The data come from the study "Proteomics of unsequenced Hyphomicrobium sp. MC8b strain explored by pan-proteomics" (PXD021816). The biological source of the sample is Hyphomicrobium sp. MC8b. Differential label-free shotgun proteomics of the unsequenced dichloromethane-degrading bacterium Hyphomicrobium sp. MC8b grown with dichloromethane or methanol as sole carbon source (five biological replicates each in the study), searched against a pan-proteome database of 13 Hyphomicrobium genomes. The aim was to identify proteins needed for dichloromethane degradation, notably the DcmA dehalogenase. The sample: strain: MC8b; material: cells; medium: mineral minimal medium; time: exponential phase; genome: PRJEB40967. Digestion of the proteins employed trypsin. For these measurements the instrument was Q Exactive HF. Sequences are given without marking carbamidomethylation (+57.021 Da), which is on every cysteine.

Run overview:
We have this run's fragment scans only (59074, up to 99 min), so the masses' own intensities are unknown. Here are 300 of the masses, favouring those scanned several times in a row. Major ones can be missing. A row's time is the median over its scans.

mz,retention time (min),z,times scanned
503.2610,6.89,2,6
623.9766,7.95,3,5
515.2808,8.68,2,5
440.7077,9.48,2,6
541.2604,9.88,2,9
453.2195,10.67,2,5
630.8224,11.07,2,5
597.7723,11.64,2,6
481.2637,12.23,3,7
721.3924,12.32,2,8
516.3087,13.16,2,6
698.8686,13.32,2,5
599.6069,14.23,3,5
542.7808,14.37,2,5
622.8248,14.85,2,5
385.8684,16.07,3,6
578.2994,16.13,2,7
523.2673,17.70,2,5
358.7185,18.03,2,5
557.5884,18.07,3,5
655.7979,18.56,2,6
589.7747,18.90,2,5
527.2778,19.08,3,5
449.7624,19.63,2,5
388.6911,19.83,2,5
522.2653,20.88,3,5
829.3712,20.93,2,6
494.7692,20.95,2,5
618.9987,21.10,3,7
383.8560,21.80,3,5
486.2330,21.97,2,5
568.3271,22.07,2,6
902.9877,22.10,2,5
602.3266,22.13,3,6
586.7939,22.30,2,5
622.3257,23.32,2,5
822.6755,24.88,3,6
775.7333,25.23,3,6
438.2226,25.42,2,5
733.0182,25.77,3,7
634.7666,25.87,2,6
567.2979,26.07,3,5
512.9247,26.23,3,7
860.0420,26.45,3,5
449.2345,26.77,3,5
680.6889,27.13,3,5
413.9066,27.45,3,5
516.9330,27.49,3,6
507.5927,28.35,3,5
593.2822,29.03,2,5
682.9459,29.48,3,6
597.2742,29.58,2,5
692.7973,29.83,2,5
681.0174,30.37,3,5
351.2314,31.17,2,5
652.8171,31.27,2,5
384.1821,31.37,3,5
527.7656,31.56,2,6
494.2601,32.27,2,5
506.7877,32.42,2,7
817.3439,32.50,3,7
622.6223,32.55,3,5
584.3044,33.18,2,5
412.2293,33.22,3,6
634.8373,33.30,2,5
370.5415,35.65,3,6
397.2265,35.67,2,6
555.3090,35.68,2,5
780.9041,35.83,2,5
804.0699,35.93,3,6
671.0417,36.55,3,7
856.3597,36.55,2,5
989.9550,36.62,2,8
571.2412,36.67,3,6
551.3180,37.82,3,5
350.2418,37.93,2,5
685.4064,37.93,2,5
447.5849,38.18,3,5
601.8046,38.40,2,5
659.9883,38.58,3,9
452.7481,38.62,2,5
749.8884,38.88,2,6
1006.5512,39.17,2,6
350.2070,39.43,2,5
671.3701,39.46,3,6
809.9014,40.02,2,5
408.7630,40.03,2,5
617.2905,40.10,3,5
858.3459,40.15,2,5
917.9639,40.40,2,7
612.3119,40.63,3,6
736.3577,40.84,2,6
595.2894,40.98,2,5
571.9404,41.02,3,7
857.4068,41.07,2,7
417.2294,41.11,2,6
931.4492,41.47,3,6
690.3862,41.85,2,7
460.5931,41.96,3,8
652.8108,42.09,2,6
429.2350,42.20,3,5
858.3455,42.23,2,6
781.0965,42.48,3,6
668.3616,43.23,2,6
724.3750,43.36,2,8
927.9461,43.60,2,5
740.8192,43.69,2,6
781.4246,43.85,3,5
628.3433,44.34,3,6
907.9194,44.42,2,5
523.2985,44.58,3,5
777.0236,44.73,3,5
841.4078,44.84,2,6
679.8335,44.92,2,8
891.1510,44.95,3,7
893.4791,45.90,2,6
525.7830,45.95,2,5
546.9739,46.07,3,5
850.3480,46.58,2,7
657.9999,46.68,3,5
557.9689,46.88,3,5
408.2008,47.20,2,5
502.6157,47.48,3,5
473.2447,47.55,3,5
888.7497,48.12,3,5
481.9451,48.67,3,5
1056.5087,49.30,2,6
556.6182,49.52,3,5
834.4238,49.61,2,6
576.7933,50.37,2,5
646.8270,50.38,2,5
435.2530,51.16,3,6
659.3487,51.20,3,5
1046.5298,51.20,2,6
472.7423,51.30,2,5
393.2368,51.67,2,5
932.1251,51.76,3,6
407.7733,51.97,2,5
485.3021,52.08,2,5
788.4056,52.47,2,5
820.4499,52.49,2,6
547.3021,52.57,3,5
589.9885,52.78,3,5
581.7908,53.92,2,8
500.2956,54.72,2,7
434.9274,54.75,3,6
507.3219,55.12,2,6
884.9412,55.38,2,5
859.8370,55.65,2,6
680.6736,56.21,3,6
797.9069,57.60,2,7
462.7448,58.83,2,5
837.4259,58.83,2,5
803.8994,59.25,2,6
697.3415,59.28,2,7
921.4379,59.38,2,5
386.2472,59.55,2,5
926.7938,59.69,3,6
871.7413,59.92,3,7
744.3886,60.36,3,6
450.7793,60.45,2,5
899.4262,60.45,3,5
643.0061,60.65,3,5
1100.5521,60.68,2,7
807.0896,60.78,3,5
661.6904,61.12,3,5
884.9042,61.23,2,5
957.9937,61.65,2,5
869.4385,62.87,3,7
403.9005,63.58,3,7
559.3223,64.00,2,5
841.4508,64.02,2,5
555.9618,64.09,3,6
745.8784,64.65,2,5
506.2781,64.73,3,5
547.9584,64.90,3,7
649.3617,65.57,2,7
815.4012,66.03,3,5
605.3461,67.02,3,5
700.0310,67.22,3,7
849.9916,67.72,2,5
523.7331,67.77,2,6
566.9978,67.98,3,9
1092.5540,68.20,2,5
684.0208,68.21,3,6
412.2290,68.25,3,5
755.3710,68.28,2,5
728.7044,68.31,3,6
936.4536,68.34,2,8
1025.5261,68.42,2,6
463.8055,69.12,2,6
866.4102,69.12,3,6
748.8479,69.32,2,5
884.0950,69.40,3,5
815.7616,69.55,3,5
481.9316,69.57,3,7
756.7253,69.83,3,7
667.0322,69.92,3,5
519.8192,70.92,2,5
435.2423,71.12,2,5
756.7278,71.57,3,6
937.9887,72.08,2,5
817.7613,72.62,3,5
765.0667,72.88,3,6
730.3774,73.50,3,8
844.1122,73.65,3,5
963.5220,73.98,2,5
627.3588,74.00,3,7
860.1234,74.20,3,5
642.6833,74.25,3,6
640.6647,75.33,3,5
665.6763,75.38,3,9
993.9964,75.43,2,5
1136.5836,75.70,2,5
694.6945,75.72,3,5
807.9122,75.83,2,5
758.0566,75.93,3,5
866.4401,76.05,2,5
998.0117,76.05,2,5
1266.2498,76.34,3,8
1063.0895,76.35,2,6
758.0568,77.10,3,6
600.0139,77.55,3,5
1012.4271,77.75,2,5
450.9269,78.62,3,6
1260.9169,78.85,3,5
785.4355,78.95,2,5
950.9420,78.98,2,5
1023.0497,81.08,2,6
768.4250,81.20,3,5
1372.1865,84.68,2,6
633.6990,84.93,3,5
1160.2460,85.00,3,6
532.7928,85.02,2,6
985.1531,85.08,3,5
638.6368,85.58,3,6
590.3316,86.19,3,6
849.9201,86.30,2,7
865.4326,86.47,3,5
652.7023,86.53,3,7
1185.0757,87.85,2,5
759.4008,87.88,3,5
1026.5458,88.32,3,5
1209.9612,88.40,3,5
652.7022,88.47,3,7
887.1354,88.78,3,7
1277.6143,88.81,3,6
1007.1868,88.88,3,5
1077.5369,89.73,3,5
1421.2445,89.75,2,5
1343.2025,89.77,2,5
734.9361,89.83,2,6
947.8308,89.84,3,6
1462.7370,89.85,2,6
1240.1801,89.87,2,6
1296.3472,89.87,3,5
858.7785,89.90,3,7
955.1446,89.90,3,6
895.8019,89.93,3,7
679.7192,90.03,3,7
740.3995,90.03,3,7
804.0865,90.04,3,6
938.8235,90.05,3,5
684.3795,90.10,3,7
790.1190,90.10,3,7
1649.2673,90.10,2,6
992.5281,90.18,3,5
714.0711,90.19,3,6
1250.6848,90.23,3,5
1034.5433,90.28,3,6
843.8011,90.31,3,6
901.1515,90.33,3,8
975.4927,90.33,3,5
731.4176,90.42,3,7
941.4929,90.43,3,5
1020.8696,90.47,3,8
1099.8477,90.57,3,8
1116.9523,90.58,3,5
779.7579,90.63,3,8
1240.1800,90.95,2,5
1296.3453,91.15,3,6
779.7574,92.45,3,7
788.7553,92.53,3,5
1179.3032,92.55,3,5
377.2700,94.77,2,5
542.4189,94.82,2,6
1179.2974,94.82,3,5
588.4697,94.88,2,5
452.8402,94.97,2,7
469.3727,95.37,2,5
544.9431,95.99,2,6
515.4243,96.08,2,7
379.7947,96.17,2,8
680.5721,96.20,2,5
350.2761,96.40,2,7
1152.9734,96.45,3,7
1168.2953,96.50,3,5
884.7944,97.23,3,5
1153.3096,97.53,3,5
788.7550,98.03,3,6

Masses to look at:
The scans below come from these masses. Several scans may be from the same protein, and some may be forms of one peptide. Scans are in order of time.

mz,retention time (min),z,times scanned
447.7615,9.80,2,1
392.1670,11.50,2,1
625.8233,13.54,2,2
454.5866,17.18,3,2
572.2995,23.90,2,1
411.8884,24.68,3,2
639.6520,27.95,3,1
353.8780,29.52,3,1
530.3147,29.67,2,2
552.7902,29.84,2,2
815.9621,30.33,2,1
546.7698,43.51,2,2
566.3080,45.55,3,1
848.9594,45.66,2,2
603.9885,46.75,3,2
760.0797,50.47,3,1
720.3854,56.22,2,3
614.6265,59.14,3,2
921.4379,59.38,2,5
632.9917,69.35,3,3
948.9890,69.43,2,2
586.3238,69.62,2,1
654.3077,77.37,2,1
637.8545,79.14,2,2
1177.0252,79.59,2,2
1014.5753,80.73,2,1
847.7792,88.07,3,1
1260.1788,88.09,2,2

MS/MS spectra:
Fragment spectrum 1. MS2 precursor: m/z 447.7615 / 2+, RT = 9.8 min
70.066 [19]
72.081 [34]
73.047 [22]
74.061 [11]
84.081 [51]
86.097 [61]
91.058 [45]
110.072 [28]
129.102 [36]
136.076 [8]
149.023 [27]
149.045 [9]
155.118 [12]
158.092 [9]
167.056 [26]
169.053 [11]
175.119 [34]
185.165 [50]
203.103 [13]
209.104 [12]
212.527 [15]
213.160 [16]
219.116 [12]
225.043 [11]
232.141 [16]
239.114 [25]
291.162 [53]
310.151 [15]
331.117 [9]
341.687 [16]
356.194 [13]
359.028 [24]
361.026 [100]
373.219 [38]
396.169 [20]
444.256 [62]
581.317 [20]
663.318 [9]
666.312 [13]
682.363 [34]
Assignment: LVTHAPTR
Estimated probability: 98%
Alternative assignments: none in contention
Annotated peaks:
y_1 175.119
y_3 373.219
y_4 444.256
y_5 581.317
y_5^2 291.162
y_6 682.363
y_6^2 341.687
b_2 213.160
y_1-NH3 158.092
y_3-NH3 356.194
a_2 185.165
int(HA) 209.104
int(TH) 239.114
int(THA) 310.151
P immonium 70.066
V immonium 72.081
T immonium 74.061
L/I immonium 86.097
H immonium 110.072

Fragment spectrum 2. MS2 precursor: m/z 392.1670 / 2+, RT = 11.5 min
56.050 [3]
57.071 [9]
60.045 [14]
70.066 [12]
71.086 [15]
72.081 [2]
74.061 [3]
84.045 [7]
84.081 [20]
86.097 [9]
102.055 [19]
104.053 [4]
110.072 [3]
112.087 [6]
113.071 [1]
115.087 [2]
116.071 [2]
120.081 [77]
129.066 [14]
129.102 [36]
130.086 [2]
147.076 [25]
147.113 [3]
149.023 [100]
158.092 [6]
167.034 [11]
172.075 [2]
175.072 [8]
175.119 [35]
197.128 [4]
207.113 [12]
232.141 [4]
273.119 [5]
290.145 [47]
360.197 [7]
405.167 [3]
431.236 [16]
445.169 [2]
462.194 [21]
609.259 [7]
Assignment: SSFGDDR
Estimated probability: 90%
Alternative assignments: none in contention
Annotated peaks:
y_1 175.119
y_2 290.145
y_3 405.167
y_4 462.194
y_5 609.259
b_2 175.072
y_1-NH3 158.092
y_2-NH3 273.119
y_4-NH3 445.169
a_1 60.045
a_2 147.076
R-NH3 immonium 112.087
F immonium 120.081

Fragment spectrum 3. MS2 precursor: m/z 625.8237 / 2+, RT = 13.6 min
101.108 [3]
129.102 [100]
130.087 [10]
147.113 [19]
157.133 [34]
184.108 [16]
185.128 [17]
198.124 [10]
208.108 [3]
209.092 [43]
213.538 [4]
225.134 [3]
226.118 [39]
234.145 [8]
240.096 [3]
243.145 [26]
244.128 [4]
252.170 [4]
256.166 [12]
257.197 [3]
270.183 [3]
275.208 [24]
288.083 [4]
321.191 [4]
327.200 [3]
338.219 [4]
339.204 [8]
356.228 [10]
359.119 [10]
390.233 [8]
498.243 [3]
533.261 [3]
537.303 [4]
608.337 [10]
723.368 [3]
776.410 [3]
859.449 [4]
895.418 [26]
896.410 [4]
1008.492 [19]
Assignment: AIAAM[Oxidation]GDKIESK picked at isotope +1
Estimated probability: 90%
Alternative assignments: none in contention
Annotated peaks:
y_1 147.113
y_2 234.145
y_7 776.410
y_10^2 533.261
b_2 185.128
b_3 256.166
b_4 327.200
y_1-H2O 129.102
y_1-NH3 130.087
y_8-CH4SO 859.449
a_2 157.133
K immonium 101.108

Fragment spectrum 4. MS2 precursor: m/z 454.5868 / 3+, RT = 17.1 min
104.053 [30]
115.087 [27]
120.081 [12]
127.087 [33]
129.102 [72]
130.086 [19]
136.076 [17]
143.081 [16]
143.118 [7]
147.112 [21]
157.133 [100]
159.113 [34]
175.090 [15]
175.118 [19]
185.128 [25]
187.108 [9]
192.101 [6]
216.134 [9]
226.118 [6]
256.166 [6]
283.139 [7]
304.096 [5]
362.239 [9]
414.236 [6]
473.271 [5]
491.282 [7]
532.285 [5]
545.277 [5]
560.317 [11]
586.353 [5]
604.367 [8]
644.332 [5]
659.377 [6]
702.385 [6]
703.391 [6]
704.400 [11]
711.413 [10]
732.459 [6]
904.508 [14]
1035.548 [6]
Assignment: AIAAMGDKIESKK
Estimated probability: 99%
Alternative assignments: none in contention
Annotated peaks:
y_1 147.112
y_3 362.239
y_4 491.282
y_5 604.367
y_6 732.459
y_8 904.508
y_9 1035.548
b_2 185.128
b_3 256.166
y_1-H2O 129.102
y_1-NH3 130.086
y_4-H2O 473.271
y_5-H2O 586.353
a_2 157.133
int(AA-CO) 115.087
int(AA) 143.081
int(SK) 216.134
int(MGD) 304.096
int(GDKI) 414.236
M immonium 104.053

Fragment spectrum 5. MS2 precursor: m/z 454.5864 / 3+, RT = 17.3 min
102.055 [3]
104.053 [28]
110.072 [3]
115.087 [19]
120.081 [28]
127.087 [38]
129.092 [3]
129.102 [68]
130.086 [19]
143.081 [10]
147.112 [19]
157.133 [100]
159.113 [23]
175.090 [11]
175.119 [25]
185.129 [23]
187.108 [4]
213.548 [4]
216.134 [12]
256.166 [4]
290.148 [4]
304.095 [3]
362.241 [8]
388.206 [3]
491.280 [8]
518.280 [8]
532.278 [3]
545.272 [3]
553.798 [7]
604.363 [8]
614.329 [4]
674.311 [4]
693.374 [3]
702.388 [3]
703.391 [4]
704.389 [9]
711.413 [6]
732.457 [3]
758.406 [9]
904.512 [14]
The same precursor as scan 4 and at about the same time. The peaks in common include scan 4's b_2, b_3, y_1, y_3, y_4, y_5, y_6 and y_8.
Assignment: AIAAMGDKIESKK
Estimated probability: 99%
Alternative assignments: none in contention
Annotated peaks:
y_1 147.112
y_3 362.241
y_4 491.280
y_5 604.363
y_6 732.457
y_8 904.512
y_9^2 518.280
y_10^2 553.798
b_2 185.129
b_3 256.166
y_1-H2O 129.102
y_1-NH3 130.086
a_2 157.133
int(AA-CO) 115.087
int(AA) 143.081
int(SK) 216.134
int(MGD) 304.095
E immonium 102.055
M immonium 104.053

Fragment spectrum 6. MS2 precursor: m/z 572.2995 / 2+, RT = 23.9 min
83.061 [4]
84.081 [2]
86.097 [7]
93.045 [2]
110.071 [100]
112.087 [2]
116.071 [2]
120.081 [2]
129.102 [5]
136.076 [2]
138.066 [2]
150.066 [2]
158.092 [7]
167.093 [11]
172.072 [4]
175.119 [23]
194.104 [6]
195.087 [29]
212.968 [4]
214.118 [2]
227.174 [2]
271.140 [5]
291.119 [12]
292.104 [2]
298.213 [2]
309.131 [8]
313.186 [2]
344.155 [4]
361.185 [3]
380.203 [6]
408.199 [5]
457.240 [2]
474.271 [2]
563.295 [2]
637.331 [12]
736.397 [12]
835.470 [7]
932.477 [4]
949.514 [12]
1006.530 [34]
Assignment: HGNVVYLGER
Estimated probability: 99%
Alternative assignments: none in contention
Annotated peaks:
y_1 175.119
y_3 361.185
y_4 474.271
y_5 637.331
y_6 736.397
y_7 835.470
y_8 949.514
y_9 1006.530
b_2 195.087
b_3 309.131
b_4 408.199
y_1-NH3 158.092
y_3-NH3 344.155
y_4-NH3 457.240
y_8-NH3 932.477
b_3-H2O 291.119
b_3-NH3 292.104
a_2 167.093
a_4 380.203
parent-H2O^2 563.295
int(GN) 172.072
int(NV) 214.118
int(GNV) 271.140
int(NVV) 313.186
L/I immonium 86.097
H immonium 110.071
R-NH3 immonium 112.087
Y immonium 136.076

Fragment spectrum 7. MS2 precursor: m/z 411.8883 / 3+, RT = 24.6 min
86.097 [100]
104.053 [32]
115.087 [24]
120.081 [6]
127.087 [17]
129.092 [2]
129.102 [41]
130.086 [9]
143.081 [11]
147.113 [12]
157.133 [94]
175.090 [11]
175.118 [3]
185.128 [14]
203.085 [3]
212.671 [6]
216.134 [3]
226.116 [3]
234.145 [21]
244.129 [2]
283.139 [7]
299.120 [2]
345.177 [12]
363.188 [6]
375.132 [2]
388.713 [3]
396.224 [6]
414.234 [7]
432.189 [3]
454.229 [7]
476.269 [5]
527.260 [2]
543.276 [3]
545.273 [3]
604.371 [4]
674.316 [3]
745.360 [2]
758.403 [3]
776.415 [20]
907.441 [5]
Compared with scan 5, the neutral mass is about 128.09 Da lighter. Shared peaks include that scan's b_2 and y_1. Shifted by that mass: that scan's y_3 to 234.145 (y_2 here), y_4 to 363.188 (y_3 here), y_5 to 476.269 (y_4 here), y_6 to 604.371 (y_5 here), y_8 to 776.415 (y_7 here).
Assignment: AIAAMGDKIESK
Estimated probability: 99%
Alternative assignments: none in contention
Annotated peaks:
y_1 147.113
y_2 234.145
y_3 363.188
y_4 476.269
y_5 604.371
y_7 776.415
y_7^2 388.713
y_8 907.441
y_8^2 454.229
b_2 185.128
y_1-H2O 129.102
y_1-NH3 130.086
y_2-H2O 216.134
y_3-H2O 345.177
y_7-H2O 758.403
a_2 157.133
int(AA-CO) 115.087
int(AA) 143.081
int(AM-CO) 175.090
int(AM) 203.085
int(DK) 244.129
int(AMGD) 375.132
int(GDKI) 414.234
int(MGDK) 432.189
L/I immonium 86.097
M immonium 104.053

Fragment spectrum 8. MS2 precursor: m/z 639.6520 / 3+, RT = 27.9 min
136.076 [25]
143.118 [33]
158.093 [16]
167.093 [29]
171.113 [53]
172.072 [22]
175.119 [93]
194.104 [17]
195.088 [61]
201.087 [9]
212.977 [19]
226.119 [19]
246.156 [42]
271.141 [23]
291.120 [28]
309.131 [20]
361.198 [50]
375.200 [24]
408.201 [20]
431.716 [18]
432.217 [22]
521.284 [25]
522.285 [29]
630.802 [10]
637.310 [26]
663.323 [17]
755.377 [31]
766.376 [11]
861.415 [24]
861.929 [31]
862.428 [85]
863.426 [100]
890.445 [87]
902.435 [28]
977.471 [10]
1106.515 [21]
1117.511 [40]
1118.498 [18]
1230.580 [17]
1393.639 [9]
Compared with scan 6, the neutral mass is about 773.35 Da heavier. Shared peaks include that scan's b_2, b_3, b_4 and y_1.
Assignment: HGNVVYLGERECSIQR
Estimated probability: 90%
Alternative assignments: none in contention
Annotated peaks:
y_1 175.119
y_5 663.323
y_12^2 755.377
y_14^2 861.929
y_15^2 890.445
b_2 195.088
b_3 309.131
b_4 408.201
y_1-NH3 158.093
y_9-NH3 1117.511
y_10-NH3 1230.580
b_3-H2O 291.120
a_2 167.093
int(LG-CO) 143.118
int(LG) 171.113
int(GN) 172.072
int(GNV) 271.141
Y immonium 136.076

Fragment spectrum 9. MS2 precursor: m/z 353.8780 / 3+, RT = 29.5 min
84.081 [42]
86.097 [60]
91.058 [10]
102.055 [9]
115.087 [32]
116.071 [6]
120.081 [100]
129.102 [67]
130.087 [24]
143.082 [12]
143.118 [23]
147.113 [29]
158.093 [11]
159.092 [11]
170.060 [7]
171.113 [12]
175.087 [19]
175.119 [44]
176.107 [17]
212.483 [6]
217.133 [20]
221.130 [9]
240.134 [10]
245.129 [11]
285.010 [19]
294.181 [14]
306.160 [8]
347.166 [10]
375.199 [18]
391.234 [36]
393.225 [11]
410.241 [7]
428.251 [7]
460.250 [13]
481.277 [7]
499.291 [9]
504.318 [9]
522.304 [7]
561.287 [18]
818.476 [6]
Assignment: VAAGEKLPFK
Estimated probability: 99%
Alternative assignments: none in contention
Annotated peaks:
y_1 147.113
y_2 294.181
y_3 391.234
y_4 504.318
y_7 818.476
b_2 171.113
y_1-H2O 129.102
y_1-NH3 130.087
a_2 143.118
int(GEKL) 428.251
K-NH3 immonium 84.081
L/I immonium 86.097
E immonium 102.055
F immonium 120.081

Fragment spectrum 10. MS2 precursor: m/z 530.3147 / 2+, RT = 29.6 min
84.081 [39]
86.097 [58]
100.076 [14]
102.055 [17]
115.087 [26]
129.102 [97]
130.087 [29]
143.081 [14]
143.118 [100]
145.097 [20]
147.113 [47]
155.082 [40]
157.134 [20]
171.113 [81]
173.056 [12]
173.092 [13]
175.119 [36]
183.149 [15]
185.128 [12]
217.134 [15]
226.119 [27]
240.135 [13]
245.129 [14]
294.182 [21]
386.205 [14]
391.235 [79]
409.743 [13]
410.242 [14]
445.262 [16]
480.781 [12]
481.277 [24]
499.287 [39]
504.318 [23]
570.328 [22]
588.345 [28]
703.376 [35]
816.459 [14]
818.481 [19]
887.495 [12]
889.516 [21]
The same neutral mass as scan 9, in a different charge state and at about the same time. Shared peaks include scan 9's b_2, y_1, y_2, y_3, y_4 and y_7.
Assignment: VAAGEKLPFK
Estimated probability: 99%
Alternative assignments: none in contention
Annotated peaks:
y_1 147.113
y_2 294.182
y_3 391.235
y_4 504.318
y_7 818.481
y_7^2 409.743
y_8 889.516
y_8^2 445.262
y_9^2 480.781
b_2 171.113
y_1-H2O 129.102
y_1-NH3 130.087
a_2 143.118
int(AA-CO) 115.087
int(AA) 143.081
int(PF-CO) 217.134
int(PF) 245.129
int(AGEK) 386.205
K-NH3 immonium 84.081
L/I immonium 86.097
E immonium 102.055

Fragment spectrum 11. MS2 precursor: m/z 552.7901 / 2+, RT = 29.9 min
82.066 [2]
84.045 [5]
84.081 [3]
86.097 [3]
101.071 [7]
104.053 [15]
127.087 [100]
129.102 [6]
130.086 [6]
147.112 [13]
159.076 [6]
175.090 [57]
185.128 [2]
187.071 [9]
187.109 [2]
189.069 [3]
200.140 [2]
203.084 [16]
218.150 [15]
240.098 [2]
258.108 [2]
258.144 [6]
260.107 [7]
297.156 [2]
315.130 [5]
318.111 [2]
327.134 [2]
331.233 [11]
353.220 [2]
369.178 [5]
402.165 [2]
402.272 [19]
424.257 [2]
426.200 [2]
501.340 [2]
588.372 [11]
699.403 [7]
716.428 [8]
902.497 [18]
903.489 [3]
Assignment: AMGEQAVALSK
Estimated probability: 90%
Alternative assignments: none in contention
Annotated peaks:
y_1 147.112
y_6 588.372
y_7 716.428
y_9 902.497
b_2 203.084
b_3 260.107
y_1-H2O 129.102
y_1-NH3 130.086
y_7-NH3 699.403
a_2 175.090
int(GE-CO) 159.076
int(AL) 185.128
int(GE) 187.071
int(MG) 189.069
int(EQ-H2O) 240.098
int(EQ) 258.108
int(GEQ) 315.130
int(MGE) 318.111
E-H2O immonium 84.045
K-NH3 immonium 84.081
L/I immonium 86.097
Q immonium 101.071
M immonium 104.053

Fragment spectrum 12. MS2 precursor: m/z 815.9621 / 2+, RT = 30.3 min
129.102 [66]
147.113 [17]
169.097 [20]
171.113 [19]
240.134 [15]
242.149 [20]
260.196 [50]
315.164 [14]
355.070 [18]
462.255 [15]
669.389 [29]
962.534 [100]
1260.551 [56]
Against scan 10, this peptide measures about 571.29 Da heavier. Recurring here: scan 10's b_2 and y_1. Shifted by that mass: scan 10's y_3 to 962.534 (y_8 here).
Assignment: VAAGEKLPFKQSDIK
Estimated probability: 90%
Alternative assignments: none in contention
Annotated peaks:
y_1 147.113
y_2 260.196
y_4 462.255
y_8 962.534
b_2 171.113
b_3 242.149
b_7 669.389
y_1-H2O 129.102
int(GEK) 315.164

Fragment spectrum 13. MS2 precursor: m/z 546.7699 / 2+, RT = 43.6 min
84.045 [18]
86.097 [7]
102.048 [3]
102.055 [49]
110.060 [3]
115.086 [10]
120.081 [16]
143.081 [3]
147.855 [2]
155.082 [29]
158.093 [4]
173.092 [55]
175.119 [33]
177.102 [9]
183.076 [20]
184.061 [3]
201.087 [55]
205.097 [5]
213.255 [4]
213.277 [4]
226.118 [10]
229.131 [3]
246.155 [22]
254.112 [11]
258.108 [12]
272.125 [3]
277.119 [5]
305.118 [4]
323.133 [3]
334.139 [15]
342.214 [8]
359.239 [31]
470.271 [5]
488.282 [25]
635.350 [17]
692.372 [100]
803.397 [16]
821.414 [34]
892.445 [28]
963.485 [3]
Assignment: EAAEGFELAR
Estimated probability: 99%
Alternative assignments: none in contention
Annotated peaks:
y_1 175.119
y_2 246.155
y_3 359.239
y_4 488.282
y_5 635.350
y_6 692.372
y_7 821.414
y_8 892.445
y_9 963.485
b_2 201.087
b_3 272.125
y_1-NH3 158.093
y_2-NH3 229.131
y_3-NH3 342.214
y_4-H2O 470.271
y_7-H2O 803.397
b_2-H2O 183.076
b_3-H2O 254.112
a_1 102.055
a_2 173.092
int(AA-CO) 115.086
int(AA) 143.081
int(GF-CO) 177.102
int(GF) 205.097
int(AEG) 258.108
int(FE) 277.119
int(EGF) 334.139
E-H2O immonium 84.045
L/I immonium 86.097
F immonium 120.081

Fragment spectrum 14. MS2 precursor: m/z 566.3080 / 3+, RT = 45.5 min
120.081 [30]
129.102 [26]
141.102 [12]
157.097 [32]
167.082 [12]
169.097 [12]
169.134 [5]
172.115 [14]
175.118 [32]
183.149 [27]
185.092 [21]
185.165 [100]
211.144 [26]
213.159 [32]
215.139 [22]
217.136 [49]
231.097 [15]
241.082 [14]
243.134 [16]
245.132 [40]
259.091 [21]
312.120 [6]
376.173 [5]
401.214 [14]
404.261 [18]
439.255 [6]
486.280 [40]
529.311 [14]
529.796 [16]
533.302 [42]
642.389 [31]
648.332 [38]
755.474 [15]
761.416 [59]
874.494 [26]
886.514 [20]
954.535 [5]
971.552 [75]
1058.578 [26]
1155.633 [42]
Assignment: VLEEAPSPLLDEKTR
Estimated probability: 99%
Alternative assignments: none in contention
Annotated peaks:
y_1 175.118
y_3 404.261
y_4 533.302
y_5 648.332
y_6 761.416
y_7 874.494
y_8 971.552
y_8^2 486.280
y_9 1058.578
y_9^2 529.796
y_10 1155.633
b_2 213.159
y_8-NH3 954.535
a_2 185.165
int(AP-CO) 141.102
int(PS-CO) 157.097
int(PS-H2O) 167.082
int(AP) 169.097
int(PL-CO) 183.149
int(PS) 185.092
int(PL) 211.144
int(LE-CO) 215.139
int(EE-CO) 231.097
int(EE-H2O) 241.082
int(LE) 243.134
int(EE) 259.091
int(PLLD) 439.255

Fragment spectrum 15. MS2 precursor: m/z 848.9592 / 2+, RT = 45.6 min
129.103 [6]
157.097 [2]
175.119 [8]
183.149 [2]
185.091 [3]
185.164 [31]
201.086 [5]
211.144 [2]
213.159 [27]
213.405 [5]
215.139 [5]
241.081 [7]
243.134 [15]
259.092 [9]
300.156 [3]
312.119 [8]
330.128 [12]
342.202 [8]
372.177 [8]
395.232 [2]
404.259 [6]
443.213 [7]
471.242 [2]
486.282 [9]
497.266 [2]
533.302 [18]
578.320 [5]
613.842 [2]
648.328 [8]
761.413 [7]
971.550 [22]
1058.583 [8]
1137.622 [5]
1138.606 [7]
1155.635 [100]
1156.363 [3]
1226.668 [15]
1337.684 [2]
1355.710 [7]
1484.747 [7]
Same neutral mass as scan 14, in a different charge state and at about the same time. The peaks in common include scan 14's y_3, y_4, y_5, y_6, y_8, y_8^2, y_9 and y_10.
Assignment: VLEEAPSPLLDEKTR
Estimated probability: 99%
Alternative assignments: none in contention
Annotated peaks:
y_1 175.119
y_3 404.259
y_4 533.302
y_5 648.328
y_6 761.413
y_8 971.550
y_8^2 486.282
y_9 1058.583
y_10 1155.635
y_10^2 578.320
y_11 1226.668
y_11^2 613.842
y_12 1355.710
y_13 1484.747
b_2 213.159
b_3 342.202
b_4 471.242
y_10-H2O 1137.622
y_10-NH3 1138.606
a_2 185.164
int(PS-CO) 157.097
int(PL-CO) 183.149
int(PS) 185.091
int(EA) 201.086
int(PL) 211.144
int(LE-CO) 215.139
int(EE-H2O) 241.081
int(LE) 243.134
int(EE) 259.092
int(EEA-H2O) 312.119
int(EEA) 330.128
int(LEE) 372.177
int(LEEA) 443.213

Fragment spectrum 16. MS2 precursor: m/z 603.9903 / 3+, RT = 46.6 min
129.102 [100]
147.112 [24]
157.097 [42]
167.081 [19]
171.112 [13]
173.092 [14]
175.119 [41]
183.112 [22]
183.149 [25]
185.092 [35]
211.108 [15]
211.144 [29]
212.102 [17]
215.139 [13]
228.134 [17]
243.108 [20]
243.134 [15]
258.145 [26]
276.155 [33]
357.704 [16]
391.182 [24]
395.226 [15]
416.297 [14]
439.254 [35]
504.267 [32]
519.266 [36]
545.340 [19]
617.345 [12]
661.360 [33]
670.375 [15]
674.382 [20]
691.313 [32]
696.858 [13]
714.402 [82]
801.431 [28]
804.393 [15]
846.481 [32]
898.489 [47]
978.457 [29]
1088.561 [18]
Assignment: NQKVLEEAPSPLLDEK
Estimated probability: 99%
Alternative assignments: none in contention
Annotated peaks:
y_1 147.112
y_2 276.155
y_3 391.182
y_4 504.267
y_5 617.345
y_6 714.402
y_6^2 357.704
y_7 801.431
y_8 898.489
b_2 243.108
y_1-H2O 129.102
y_2-H2O 258.145
int(PSPL) 395.226
int(PLLD) 439.254

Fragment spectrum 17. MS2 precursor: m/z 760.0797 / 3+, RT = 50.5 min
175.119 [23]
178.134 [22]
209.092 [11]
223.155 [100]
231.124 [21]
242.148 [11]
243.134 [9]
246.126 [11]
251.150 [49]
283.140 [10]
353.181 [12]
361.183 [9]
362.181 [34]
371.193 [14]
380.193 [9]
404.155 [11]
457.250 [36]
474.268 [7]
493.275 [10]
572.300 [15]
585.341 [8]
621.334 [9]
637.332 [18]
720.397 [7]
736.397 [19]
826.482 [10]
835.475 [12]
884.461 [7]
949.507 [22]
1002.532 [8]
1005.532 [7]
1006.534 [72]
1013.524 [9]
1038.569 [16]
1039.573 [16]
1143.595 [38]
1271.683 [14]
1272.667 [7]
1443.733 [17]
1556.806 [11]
Assignment: HIEIQVLGDKHGNVVYLGER picked at isotope +2
Estimated probability: 99%
Alternative assignments: none in contention
Annotated peaks:
y_1 175.119
y_3 361.183
y_4 474.268
y_5 637.332
y_6 736.397
y_7 835.475
y_8 949.507
y_9 1006.534
y_10 1143.595
y_10^2 572.300
y_11 1271.683
y_13 1443.733
y_14 1556.806
y_18^2 1013.524
b_2 251.150
b_3 380.193
b_4 493.275
b_5 621.334
b_6 720.397
b_9 1005.532
b_3-H2O 362.181
a_2 223.155
int(IQ) 242.148
int(IE) 243.134
int(EIQ-H2O) 353.181
int(EIQ) 371.193

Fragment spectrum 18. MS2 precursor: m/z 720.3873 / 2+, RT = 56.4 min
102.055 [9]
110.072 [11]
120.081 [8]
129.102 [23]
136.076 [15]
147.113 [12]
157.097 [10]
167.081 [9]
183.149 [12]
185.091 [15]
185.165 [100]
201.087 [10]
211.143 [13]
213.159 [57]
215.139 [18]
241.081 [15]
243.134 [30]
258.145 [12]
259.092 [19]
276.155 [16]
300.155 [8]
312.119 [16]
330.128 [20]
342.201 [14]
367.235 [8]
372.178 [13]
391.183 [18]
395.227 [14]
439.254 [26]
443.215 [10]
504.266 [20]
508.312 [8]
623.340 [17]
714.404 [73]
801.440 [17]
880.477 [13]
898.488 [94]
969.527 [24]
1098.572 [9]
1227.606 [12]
Against scan 14, this peptide measures about 257.14 Da lighter. Shared peaks include scan 14's b_2. Moved by the same mass: scan 14's y_4 to 276.155 (y_2 here), y_5 to 391.183 (y_3 here), y_6 to 504.266 (y_4 here), y_8 to 714.404 (y_6 here), y_9 to 801.440 (y_7 here).
Assignment: VLEEAPSPLLDEK
Estimated probability: 99%
Alternative assignments: none in contention
Annotated peaks:
y_1 147.113
y_2 276.155
y_3 391.183
y_4 504.266
y_6 714.404
y_7 801.440
y_8 898.488
y_9 969.527
y_10 1098.572
y_11 1227.606
b_2 213.159
b_3 342.201
y_1-H2O 129.102
y_2-H2O 258.145
y_8-H2O 880.477
a_2 185.165
int(PS-CO) 157.097
int(PS-H2O) 167.081
int(PL-CO) 183.149
int(PS) 185.091
int(EA) 201.087
int(PL) 211.143
int(LE-CO) 215.139
int(EE-H2O) 241.081
int(LE) 243.134
int(EE) 259.092
int(EEA-H2O) 312.119
int(EEA) 330.128
int(LEE) 372.178
int(PSPL) 395.227
int(PLLD) 439.254
int(LEEA) 443.215
int(PSPLL) 508.312
int(PSPLLD) 623.340
E immonium 102.055

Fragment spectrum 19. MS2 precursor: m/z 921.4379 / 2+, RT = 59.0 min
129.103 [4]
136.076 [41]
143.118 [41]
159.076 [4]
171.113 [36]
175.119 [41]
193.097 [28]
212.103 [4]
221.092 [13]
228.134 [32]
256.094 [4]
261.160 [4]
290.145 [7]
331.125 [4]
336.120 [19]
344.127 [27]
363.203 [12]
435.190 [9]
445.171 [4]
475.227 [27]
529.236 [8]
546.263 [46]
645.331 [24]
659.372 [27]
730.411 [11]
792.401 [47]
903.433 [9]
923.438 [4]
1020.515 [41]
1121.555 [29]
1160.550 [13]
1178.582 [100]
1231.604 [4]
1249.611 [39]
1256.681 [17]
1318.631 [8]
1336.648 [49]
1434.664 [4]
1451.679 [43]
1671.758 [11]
Assignment: AVGYDSAGTVEFVAGQDR
Estimated probability: 99%
Alternative assignments: none in contention
Annotated peaks:
y_1 175.119
y_2 290.145
y_4 475.227
y_5 546.263
y_6 645.331
y_7 792.401
y_9 1020.515
y_10 1121.555
y_11 1178.582
y_12 1249.611
y_13 1336.648
y_14 1451.679
y_16 1671.758
b_2 171.113
b_3 228.134
y_5-NH3 529.236
y_12-H2O 1231.604
y_13-H2O 1318.631
a_2 143.118
int(SA) 159.076
int(GY-CO) 193.097
int(GY) 221.092
int(DSAG) 331.125
int(GYD) 336.120
int(VGYD) 435.190
Y immonium 136.076

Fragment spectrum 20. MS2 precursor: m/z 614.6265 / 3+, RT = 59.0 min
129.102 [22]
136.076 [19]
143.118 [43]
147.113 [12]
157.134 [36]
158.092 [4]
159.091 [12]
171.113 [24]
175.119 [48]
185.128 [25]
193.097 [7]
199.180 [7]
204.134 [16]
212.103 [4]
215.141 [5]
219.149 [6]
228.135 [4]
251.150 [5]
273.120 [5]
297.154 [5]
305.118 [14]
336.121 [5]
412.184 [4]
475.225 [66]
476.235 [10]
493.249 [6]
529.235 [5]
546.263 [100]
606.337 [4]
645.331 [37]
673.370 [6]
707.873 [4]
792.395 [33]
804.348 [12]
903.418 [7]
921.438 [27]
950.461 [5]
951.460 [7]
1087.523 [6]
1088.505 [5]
The same neutral mass as scan 19, in a different charge state and at about the same time. Recurring here: that scan's b_2, b_3, y_1, y_4, y_5, y_6 and y_7.
Assignment: AVGYDSAGTVEFVAGQDR
Estimated probability: 90%
Alternative assignments: none in contention
Annotated peaks:
y_1 175.119
y_4 475.225
y_5 546.263
y_6 645.331
y_7 792.395
b_2 171.113
b_3 228.135
b_10 921.438
y_1-NH3 158.092
y_2-NH3 273.120
y_5-NH3 529.235
b_9-H2O 804.348
b_10-H2O 903.418
a_2 143.118
int(GYD) 336.121
Y immonium 136.076

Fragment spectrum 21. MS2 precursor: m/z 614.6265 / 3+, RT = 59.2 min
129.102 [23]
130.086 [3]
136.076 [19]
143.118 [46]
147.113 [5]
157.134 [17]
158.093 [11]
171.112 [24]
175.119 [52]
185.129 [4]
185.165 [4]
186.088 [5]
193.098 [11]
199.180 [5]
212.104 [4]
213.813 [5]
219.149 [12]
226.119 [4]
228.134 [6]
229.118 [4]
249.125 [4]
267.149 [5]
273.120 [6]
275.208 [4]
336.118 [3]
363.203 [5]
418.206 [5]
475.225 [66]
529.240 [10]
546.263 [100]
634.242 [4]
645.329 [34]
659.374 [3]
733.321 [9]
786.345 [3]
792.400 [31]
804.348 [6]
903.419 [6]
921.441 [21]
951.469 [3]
Same precursor as scan 20 and at about the same time. Recurring here: that scan's b_2, b_3, y_1, y_4, y_5, y_6 and y_7.
Assignment: AVGYDSAGTVEFVAGQDR
Estimated probability: 99%
Alternative assignments: none in contention
Annotated peaks:
y_1 175.119
y_3 418.206
y_4 475.225
y_5 546.263
y_6 645.329
y_7 792.400
b_2 171.112
b_3 228.134
y_1-NH3 158.093
y_2-NH3 273.120
y_5-NH3 529.240
b_9-H2O 804.348
b_10-H2O 903.419
a_2 143.118
parent^2 921.441
int(GQ) 186.088
int(VE) 229.118
int(GYD) 336.118
Y immonium 136.076

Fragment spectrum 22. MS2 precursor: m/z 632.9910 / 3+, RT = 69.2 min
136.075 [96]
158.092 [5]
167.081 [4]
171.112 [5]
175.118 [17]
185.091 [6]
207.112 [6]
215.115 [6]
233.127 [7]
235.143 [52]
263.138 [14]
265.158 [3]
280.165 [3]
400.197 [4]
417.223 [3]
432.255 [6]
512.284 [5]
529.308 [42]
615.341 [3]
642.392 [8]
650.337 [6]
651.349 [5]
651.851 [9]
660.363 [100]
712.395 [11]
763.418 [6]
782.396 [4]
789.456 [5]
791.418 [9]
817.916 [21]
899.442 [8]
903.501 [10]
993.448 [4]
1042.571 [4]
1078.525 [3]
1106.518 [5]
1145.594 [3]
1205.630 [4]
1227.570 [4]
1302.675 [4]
Assignment: VYAEDP[Oxidation]FRNFLPSIGR
Estimated probability: 70%
Alternative assignments: anything else, 30%
Annotated peaks:
y_1 175.118
y_4 432.255
y_5 529.308
y_5^2 265.158
y_6 642.392
y_7 789.456
y_8 903.501
y_11^2 660.363
y_13^2 782.396
y_14^2 817.916
y_15^2 899.442
b_2 263.138
y_1-NH3 158.092
y_2-NH3 215.115
y_5-NH3 512.284
y_9-NH3 1042.571
y_11-NH3^2 651.851
a_2 235.143
int(PS-H2O) 167.081
int(IG) 171.112
int(PS) 185.091
int(P[Oxidation]FR) 417.223
int(P[Oxidation]FRNFL) 791.418
Y immonium 136.075

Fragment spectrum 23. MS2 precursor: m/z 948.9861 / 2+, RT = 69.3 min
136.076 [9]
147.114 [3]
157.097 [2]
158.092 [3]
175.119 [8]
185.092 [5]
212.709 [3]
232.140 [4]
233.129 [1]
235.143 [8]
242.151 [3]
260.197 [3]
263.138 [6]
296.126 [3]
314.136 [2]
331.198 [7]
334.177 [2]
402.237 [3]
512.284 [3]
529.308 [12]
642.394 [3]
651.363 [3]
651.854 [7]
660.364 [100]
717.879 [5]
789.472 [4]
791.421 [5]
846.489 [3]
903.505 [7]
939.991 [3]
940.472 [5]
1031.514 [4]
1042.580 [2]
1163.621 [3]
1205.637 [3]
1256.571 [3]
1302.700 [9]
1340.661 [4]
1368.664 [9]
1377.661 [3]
Assignment: VYAEDP[Oxidation]FRNFLPSIGR
Estimated probability: 70%
Alternative assignments: anything else, 30%
Annotated peaks:
y_1 175.119
y_2 232.140
y_5 529.308
y_6 642.394
y_8 903.505
y_11^2 660.364
y_12^2 717.879
b_2 263.138
b_3 334.177
b_11 1368.664
y_1-NH3 158.092
y_5-NH3 512.284
y_9-NH3 1042.580
y_11-NH3 1302.700
y_11-H2O^2 651.363
y_11-NH3^2 651.854
a_2 235.143
a_11 1340.661
parent-NH3^2 940.472
int(PS-CO) 157.097
int(PS) 185.092
int(P[Oxidation]FRNFL) 791.421
Y immonium 136.076

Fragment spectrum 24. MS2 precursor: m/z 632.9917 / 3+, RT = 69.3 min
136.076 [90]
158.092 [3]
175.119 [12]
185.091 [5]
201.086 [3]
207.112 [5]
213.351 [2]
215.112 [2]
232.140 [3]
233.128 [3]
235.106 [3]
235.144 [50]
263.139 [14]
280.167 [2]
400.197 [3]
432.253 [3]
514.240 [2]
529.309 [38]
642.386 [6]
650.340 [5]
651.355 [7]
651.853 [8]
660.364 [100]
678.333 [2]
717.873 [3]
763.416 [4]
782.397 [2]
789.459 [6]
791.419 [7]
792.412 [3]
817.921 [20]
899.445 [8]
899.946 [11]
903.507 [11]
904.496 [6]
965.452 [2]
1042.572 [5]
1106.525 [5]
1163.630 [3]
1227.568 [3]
Assignment: VYAEDP[Oxidation]FRNFLPSIGR
Estimated probability: 70%
Alternative assignments: anything else, 30%
Annotated peaks:
y_1 175.119
y_2 232.140
y_4 432.253
y_5 529.309
y_6 642.386
y_7 789.459
y_8 903.507
y_11^2 660.364
y_12^2 717.873
y_13^2 782.397
y_14^2 817.921
y_15^2 899.445
b_2 263.139
y_1-NH3 158.092
y_2-NH3 215.112
y_9-NH3 1042.572
y_11-H2O^2 651.355
y_11-NH3^2 651.853
a_2 235.144
int(PS) 185.091
int(AE) 201.086
int(YA-CO) 207.112
int(YA) 235.106
int(P[Oxidation]FRNF) 678.333
int(P[Oxidation]FRNFL) 791.419
Y immonium 136.076
y_15^2 iso1 899.946

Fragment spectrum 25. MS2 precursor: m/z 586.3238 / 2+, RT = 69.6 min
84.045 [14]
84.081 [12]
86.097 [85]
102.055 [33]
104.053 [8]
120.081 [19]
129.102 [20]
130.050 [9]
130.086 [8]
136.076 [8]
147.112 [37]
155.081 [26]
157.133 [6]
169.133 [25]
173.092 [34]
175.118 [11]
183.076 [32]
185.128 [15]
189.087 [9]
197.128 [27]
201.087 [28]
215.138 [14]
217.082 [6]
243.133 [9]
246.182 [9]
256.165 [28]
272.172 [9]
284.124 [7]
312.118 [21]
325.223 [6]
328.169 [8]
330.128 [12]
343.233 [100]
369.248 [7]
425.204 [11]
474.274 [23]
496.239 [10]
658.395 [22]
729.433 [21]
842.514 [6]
Assignment: EAELAALMPVK
Estimated probability: 99%
Alternative assignments: none in contention
Annotated peaks:
y_1 147.112
y_2 246.182
y_3 343.233
y_4 474.274
y_6 658.395
y_7 729.433
y_8 842.514
b_2 201.087
b_3 330.128
y_1-H2O 129.102
y_1-NH3 130.086
y_3-H2O 325.223
b_2-H2O 183.076
b_3-H2O 312.118
b_4-H2O 425.204
b_5-H2O 496.239
a_1 102.055
a_2 173.092
int(LA-CO) 157.133
int(PV-CO) 169.133
int(LA) 185.128
int(PV) 197.128
int(EL-CO) 215.138
int(EL) 243.133
int(LAA) 256.165
int(MPV) 328.169
int(LAAL) 369.248
E-H2O immonium 84.045
K-NH3 immonium 84.081
L/I immonium 86.097
M immonium 104.053

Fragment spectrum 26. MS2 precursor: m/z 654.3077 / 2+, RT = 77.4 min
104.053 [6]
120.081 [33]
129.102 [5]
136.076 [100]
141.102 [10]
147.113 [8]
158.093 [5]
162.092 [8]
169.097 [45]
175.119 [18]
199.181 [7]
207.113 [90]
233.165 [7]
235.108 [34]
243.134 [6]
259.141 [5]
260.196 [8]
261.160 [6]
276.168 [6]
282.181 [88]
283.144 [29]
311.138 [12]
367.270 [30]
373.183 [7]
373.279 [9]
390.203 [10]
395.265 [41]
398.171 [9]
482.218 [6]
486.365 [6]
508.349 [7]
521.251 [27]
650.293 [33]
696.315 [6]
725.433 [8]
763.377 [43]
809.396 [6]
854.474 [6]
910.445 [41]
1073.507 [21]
Assignment: SFYFLEMNTR
Estimated probability: 99%
Alternative assignments: none in contention
Annotated peaks:
y_1 175.119
y_2 276.168
y_4 521.251
y_5 650.293
y_6 763.377
y_7 910.445
y_8 1073.507
b_2 235.108
b_3 398.171
y_1-NH3 158.093
y_2-NH3 259.141
y_3-NH3 373.183
a_2 207.113
int(FL-CO) 233.165
int(LE) 243.134
int(FL) 261.160
int(FY-CO) 283.144
int(FY) 311.138
int(FLE) 390.203
M immonium 104.053
F immonium 120.081
Y immonium 136.076

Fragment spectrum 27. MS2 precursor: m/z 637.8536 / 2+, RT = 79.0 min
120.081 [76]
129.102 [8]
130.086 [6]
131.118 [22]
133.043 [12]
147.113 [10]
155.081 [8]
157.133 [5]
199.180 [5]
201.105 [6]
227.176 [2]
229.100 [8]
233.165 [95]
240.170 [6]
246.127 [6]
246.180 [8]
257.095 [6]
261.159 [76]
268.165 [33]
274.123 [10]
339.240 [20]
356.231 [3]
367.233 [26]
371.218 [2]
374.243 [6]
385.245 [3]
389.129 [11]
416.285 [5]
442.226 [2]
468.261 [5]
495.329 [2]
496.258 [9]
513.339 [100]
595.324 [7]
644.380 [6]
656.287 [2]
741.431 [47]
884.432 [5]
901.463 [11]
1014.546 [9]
Assignment: FLLCPMPGLVK
Estimated probability: 99%
Alternative assignments: none in contention
Annotated peaks:
y_1 147.113
y_2 246.180
y_4 416.285
y_5 513.339
y_6 644.380
y_7 741.431
y_7^2 371.218
y_8 901.463
y_9 1014.546
b_2 261.159
b_3 374.243
y_1-H2O 129.102
y_1-NH3 130.086
y_8-NH3 884.432
b_3-H2O 356.231
a_2 233.165
int(PG) 155.081
int(LL-CO) 199.180
int(PM-CO) 201.105
int(LL) 227.176
int(PM) 229.100
int(LC-CO) 246.127
int(PGL) 268.165
int(LC) 274.123
int(PGLV) 367.233
int(CPM) 389.129
int(PMPGL) 496.258
int(PMPGLV) 595.324
F immonium 120.081
C(cam) immonium 133.043

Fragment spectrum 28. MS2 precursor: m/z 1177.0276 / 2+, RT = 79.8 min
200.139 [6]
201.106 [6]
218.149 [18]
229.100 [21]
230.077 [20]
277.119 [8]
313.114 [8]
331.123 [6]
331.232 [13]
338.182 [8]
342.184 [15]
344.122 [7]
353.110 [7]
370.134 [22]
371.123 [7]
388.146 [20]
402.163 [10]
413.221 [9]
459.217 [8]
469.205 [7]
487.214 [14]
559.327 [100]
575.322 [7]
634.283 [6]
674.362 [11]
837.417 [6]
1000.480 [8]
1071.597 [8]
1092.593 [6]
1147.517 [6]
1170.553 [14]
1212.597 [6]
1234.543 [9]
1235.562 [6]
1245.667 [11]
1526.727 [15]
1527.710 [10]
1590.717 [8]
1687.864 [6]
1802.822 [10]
Assignment: NDTGVFEGGEISM[Oxidation]YYDPMIAK
Estimated probability: 99%
Alternative assignments: none in contention
Annotated peaks:
y_2 218.149
y_3 331.232
y_5 559.327
y_7 837.417
y_8 1000.480
y_9 1147.517
y_10 1234.543
y_14 1590.717
b_2 230.077
b_3 331.123
b_4 388.146
b_5 487.214
b_6 634.283
y_2-H2O 200.139
y_10-CH4SO 1170.553
y_14-CH4SO 1526.727
y_16-CH4SO 1802.822
b_3-H2O 313.114
b_4-H2O 370.134
b_4-NH3 371.123
b_5-H2O 469.205
a_5 459.217
int(PM-CO) 201.106
int(PM) 229.100
int(FE) 277.119
int(PMI) 342.184
int(PMIA) 413.221

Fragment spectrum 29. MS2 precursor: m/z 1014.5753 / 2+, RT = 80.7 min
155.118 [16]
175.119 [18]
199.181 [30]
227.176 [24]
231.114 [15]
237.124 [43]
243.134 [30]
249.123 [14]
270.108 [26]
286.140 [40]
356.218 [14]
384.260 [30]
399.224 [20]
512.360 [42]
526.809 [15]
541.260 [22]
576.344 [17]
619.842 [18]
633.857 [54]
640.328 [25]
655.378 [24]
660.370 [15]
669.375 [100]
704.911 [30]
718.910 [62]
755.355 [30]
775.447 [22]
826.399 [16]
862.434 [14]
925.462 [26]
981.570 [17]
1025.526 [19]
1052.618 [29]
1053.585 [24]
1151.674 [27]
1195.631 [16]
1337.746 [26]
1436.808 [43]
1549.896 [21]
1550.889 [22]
Assignment: K[Methyl]VAAKPGDSLAVDAVILEFA
Estimated probability: 80%
Alternative assignments: anything else, 20%
Annotated peaks:
y_2 237.124
b_4 384.260
b_5 512.360
b_10 981.570
b_11 1052.618
b_11^2 526.809
b_12 1151.674
b_12^2 576.344
b_13^2 633.857
b_14 1337.746
b_14^2 669.375
b_15 1436.808
b_15^2 718.910
b_16 1549.896
b_16^2 775.447
b_14-H2O^2 660.370
int(IL-CO) 199.181
int(IL) 227.176
int(LE) 243.134
int(PGD) 270.108
int(AVD) 286.140
int(ILE) 356.218
int(LAVD) 399.224
int(PGDSLA) 541.260
b_16 iso1 1550.889

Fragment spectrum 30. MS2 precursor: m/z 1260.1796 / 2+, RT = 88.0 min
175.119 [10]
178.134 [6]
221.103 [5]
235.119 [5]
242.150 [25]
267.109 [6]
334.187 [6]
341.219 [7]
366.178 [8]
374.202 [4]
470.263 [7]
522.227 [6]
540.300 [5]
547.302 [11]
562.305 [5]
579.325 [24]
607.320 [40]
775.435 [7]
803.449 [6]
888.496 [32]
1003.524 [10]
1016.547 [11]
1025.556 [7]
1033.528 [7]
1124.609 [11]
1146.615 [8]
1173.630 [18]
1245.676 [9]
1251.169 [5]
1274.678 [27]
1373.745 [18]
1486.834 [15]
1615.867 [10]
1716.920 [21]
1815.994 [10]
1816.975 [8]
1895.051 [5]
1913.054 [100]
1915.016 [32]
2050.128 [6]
Assignment: LQVEHPVTELVTGIDLVEQMIR
Estimated probability: 99%
Alternative assignments: none in contention
Annotated peaks:
y_1 175.119
y_4 547.302
y_7 888.496
y_8 1003.524
y_10 1173.630
y_11 1274.678
y_12 1373.745
y_13 1486.834
y_14 1615.867
y_15 1716.920
y_16 1815.994
y_17 1913.054
y_18^2 1025.556
b_2 242.150
b_3 341.219
b_4 470.263
b_5 607.320
b_7 803.449
b_9 1033.528
b_10 1146.615
b_11 1245.676
y_18-H2O^2 1016.547
a_5 579.325
parent-H2O^2 1251.169
int(HP) 235.119
int(EH) 267.109
int(HPV) 334.187
int(VEH) 366.178
int(PVTEL) 540.300

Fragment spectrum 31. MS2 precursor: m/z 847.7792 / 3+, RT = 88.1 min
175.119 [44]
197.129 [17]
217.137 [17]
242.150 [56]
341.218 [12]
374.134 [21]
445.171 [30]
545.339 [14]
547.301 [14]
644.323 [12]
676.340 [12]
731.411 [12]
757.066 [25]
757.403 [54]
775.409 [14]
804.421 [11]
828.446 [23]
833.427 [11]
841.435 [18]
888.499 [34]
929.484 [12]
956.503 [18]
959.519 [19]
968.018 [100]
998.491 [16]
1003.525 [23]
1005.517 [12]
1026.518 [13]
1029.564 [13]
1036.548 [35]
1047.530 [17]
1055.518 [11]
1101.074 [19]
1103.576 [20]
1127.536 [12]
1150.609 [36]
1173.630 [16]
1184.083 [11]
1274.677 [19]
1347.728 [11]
Relative to scan 30, the neutral mass is about 21.97 Da heavier. Shared peaks include that scan's b_2, b_3, y_1, y_4, y_7, y_8, y_10 and y_11. Shifted by that mass, divided by the ion's charge: scan 30's b_9 to 1055.518, y_18^2 to 1036.548.
Assignment: LQVEHPVTELVTGIDLVEQMIR and a sodium ion in place of a proton (+21.982 Da), position not fixed by the fragments
Estimated probability: 90%
Alternative assignments: none in contention
Annotated peaks:
y_1 175.119
y_4 547.301
y_5 676.340
y_6 775.409
y_7 888.499
y_8 1003.525
y_10 1173.630
y_11 1274.677
y_17^2 968.018
y_18^2 1036.548
y_19^2 1101.074
y_20^2 1150.609
b_2 242.150
b_3 341.218
b_9 1055.518
y_6-H2O 757.403
int(PV) 197.129

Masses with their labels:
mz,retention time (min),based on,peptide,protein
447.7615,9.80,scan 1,LVTHAPTR,propionyl-CoA carboxylase (A0A1I7N249)
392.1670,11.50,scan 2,SSFGDDR,propionyl-CoA carboxylase (A0A1I7N249)
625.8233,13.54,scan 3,AIAAM[Oxidation]GDKIESK picked at isotope +1,propionyl-CoA carboxylase (A0A1I7N249)
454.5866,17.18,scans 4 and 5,AIAAMGDKIESKK,propionyl-CoA carboxylase (A0A1I7N249)
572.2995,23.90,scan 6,HGNVVYLGER,propionyl-CoA carboxylase (A0A1I7N249)
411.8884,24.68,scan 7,AIAAMGDKIESK,propionyl-CoA carboxylase (A0A1I7N249)
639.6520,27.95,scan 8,HGNVVYLGERECSIQR,propionyl-CoA carboxylase (A0A1I7N249)
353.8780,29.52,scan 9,VAAGEKLPFK,propionyl-CoA carboxylase (A0A1I7N249)
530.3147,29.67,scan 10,VAAGEKLPFK,propionyl-CoA carboxylase (A0A1I7N249)
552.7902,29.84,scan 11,AMGEQAVALSK,propionyl-CoA carboxylase (A0A1I7N249)
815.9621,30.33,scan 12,VAAGEKLPFKQSDIK,propionyl-CoA carboxylase (A0A1I7N249)
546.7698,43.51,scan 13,EAAEGFELAR,propionyl-CoA carboxylase (A0A1I7N249)
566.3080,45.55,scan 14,VLEEAPSPLLDEKTR,propionyl-CoA carboxylase (A0A1I7N249)
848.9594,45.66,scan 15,VLEEAPSPLLDEKTR,propionyl-CoA carboxylase (A0A1I7N249)
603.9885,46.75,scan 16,NQKVLEEAPSPLLDEK,propionyl-CoA carboxylase (A0A1I7N249)
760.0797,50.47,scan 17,HIEIQVLGDKHGNVVYLGER picked at isotope +2,propionyl-CoA carboxylase (A0A1I7N249)
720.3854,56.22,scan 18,VLEEAPSPLLDEK,propionyl-CoA carboxylase (A0A1I7N249)
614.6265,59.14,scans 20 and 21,AVGYDSAGTVEFVAGQDR,propionyl-CoA carboxylase (A0A1I7N249)
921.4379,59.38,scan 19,AVGYDSAGTVEFVAGQDR,propionyl-CoA carboxylase (A0A1I7N249)
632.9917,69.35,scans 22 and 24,VYAEDP[Oxidation]FRNFLPSIGR (uncertain),"propionyl-CoA carboxylase (A0A1I7N249), if the peptide is right"
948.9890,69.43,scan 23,VYAEDP[Oxidation]FRNFLPSIGR (uncertain),"propionyl-CoA carboxylase (A0A1I7N249), if the peptide is right"
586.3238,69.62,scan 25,EAELAALMPVK,propionyl-CoA carboxylase (A0A1I7N249)
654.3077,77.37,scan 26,SFYFLEMNTR,propionyl-CoA carboxylase (A0A1I7N249)
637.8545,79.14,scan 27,FLLCPMPGLVK,propionyl-CoA carboxylase (A0A1I7N249)
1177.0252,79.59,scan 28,NDTGVFEGGEISM[Oxidation]YYDPMIAK,propionyl-CoA carboxylase (A0A1I7N249)
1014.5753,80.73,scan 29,K[Methyl]VAAKPGDSLAVDAVILEFA (uncertain),"propionyl-CoA carboxylase (A0A1I7N249), if the peptide is right"
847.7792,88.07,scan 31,LQVEHPVTELVTGIDLVEQMIR + a sodium ion in place of a proton (+21.982 Da) (site open),a variant or close relative of propionyl-CoA carboxylase (A0A1I7N249)
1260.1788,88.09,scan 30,LQVEHPVTELVTGIDLVEQMIR,a variant or close relative of propionyl-CoA carboxylase (A0A1I7N249)

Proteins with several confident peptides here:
- Scans 1, 2, 3, 4, 5, 6, 7, 8, 9, 10, 11, 12, 13, 14, 15, 16, 17, 18, 19, 20, 21, 25, 26, 27, 28, 30 and 31: 20 peptides of propionyl-CoA carboxylase (SAMN04488557_1054, A0A1I7N249, Hyphomicrobium facile) or of its close relatives. Scans 22, 23, 24 and 29 may belong here too.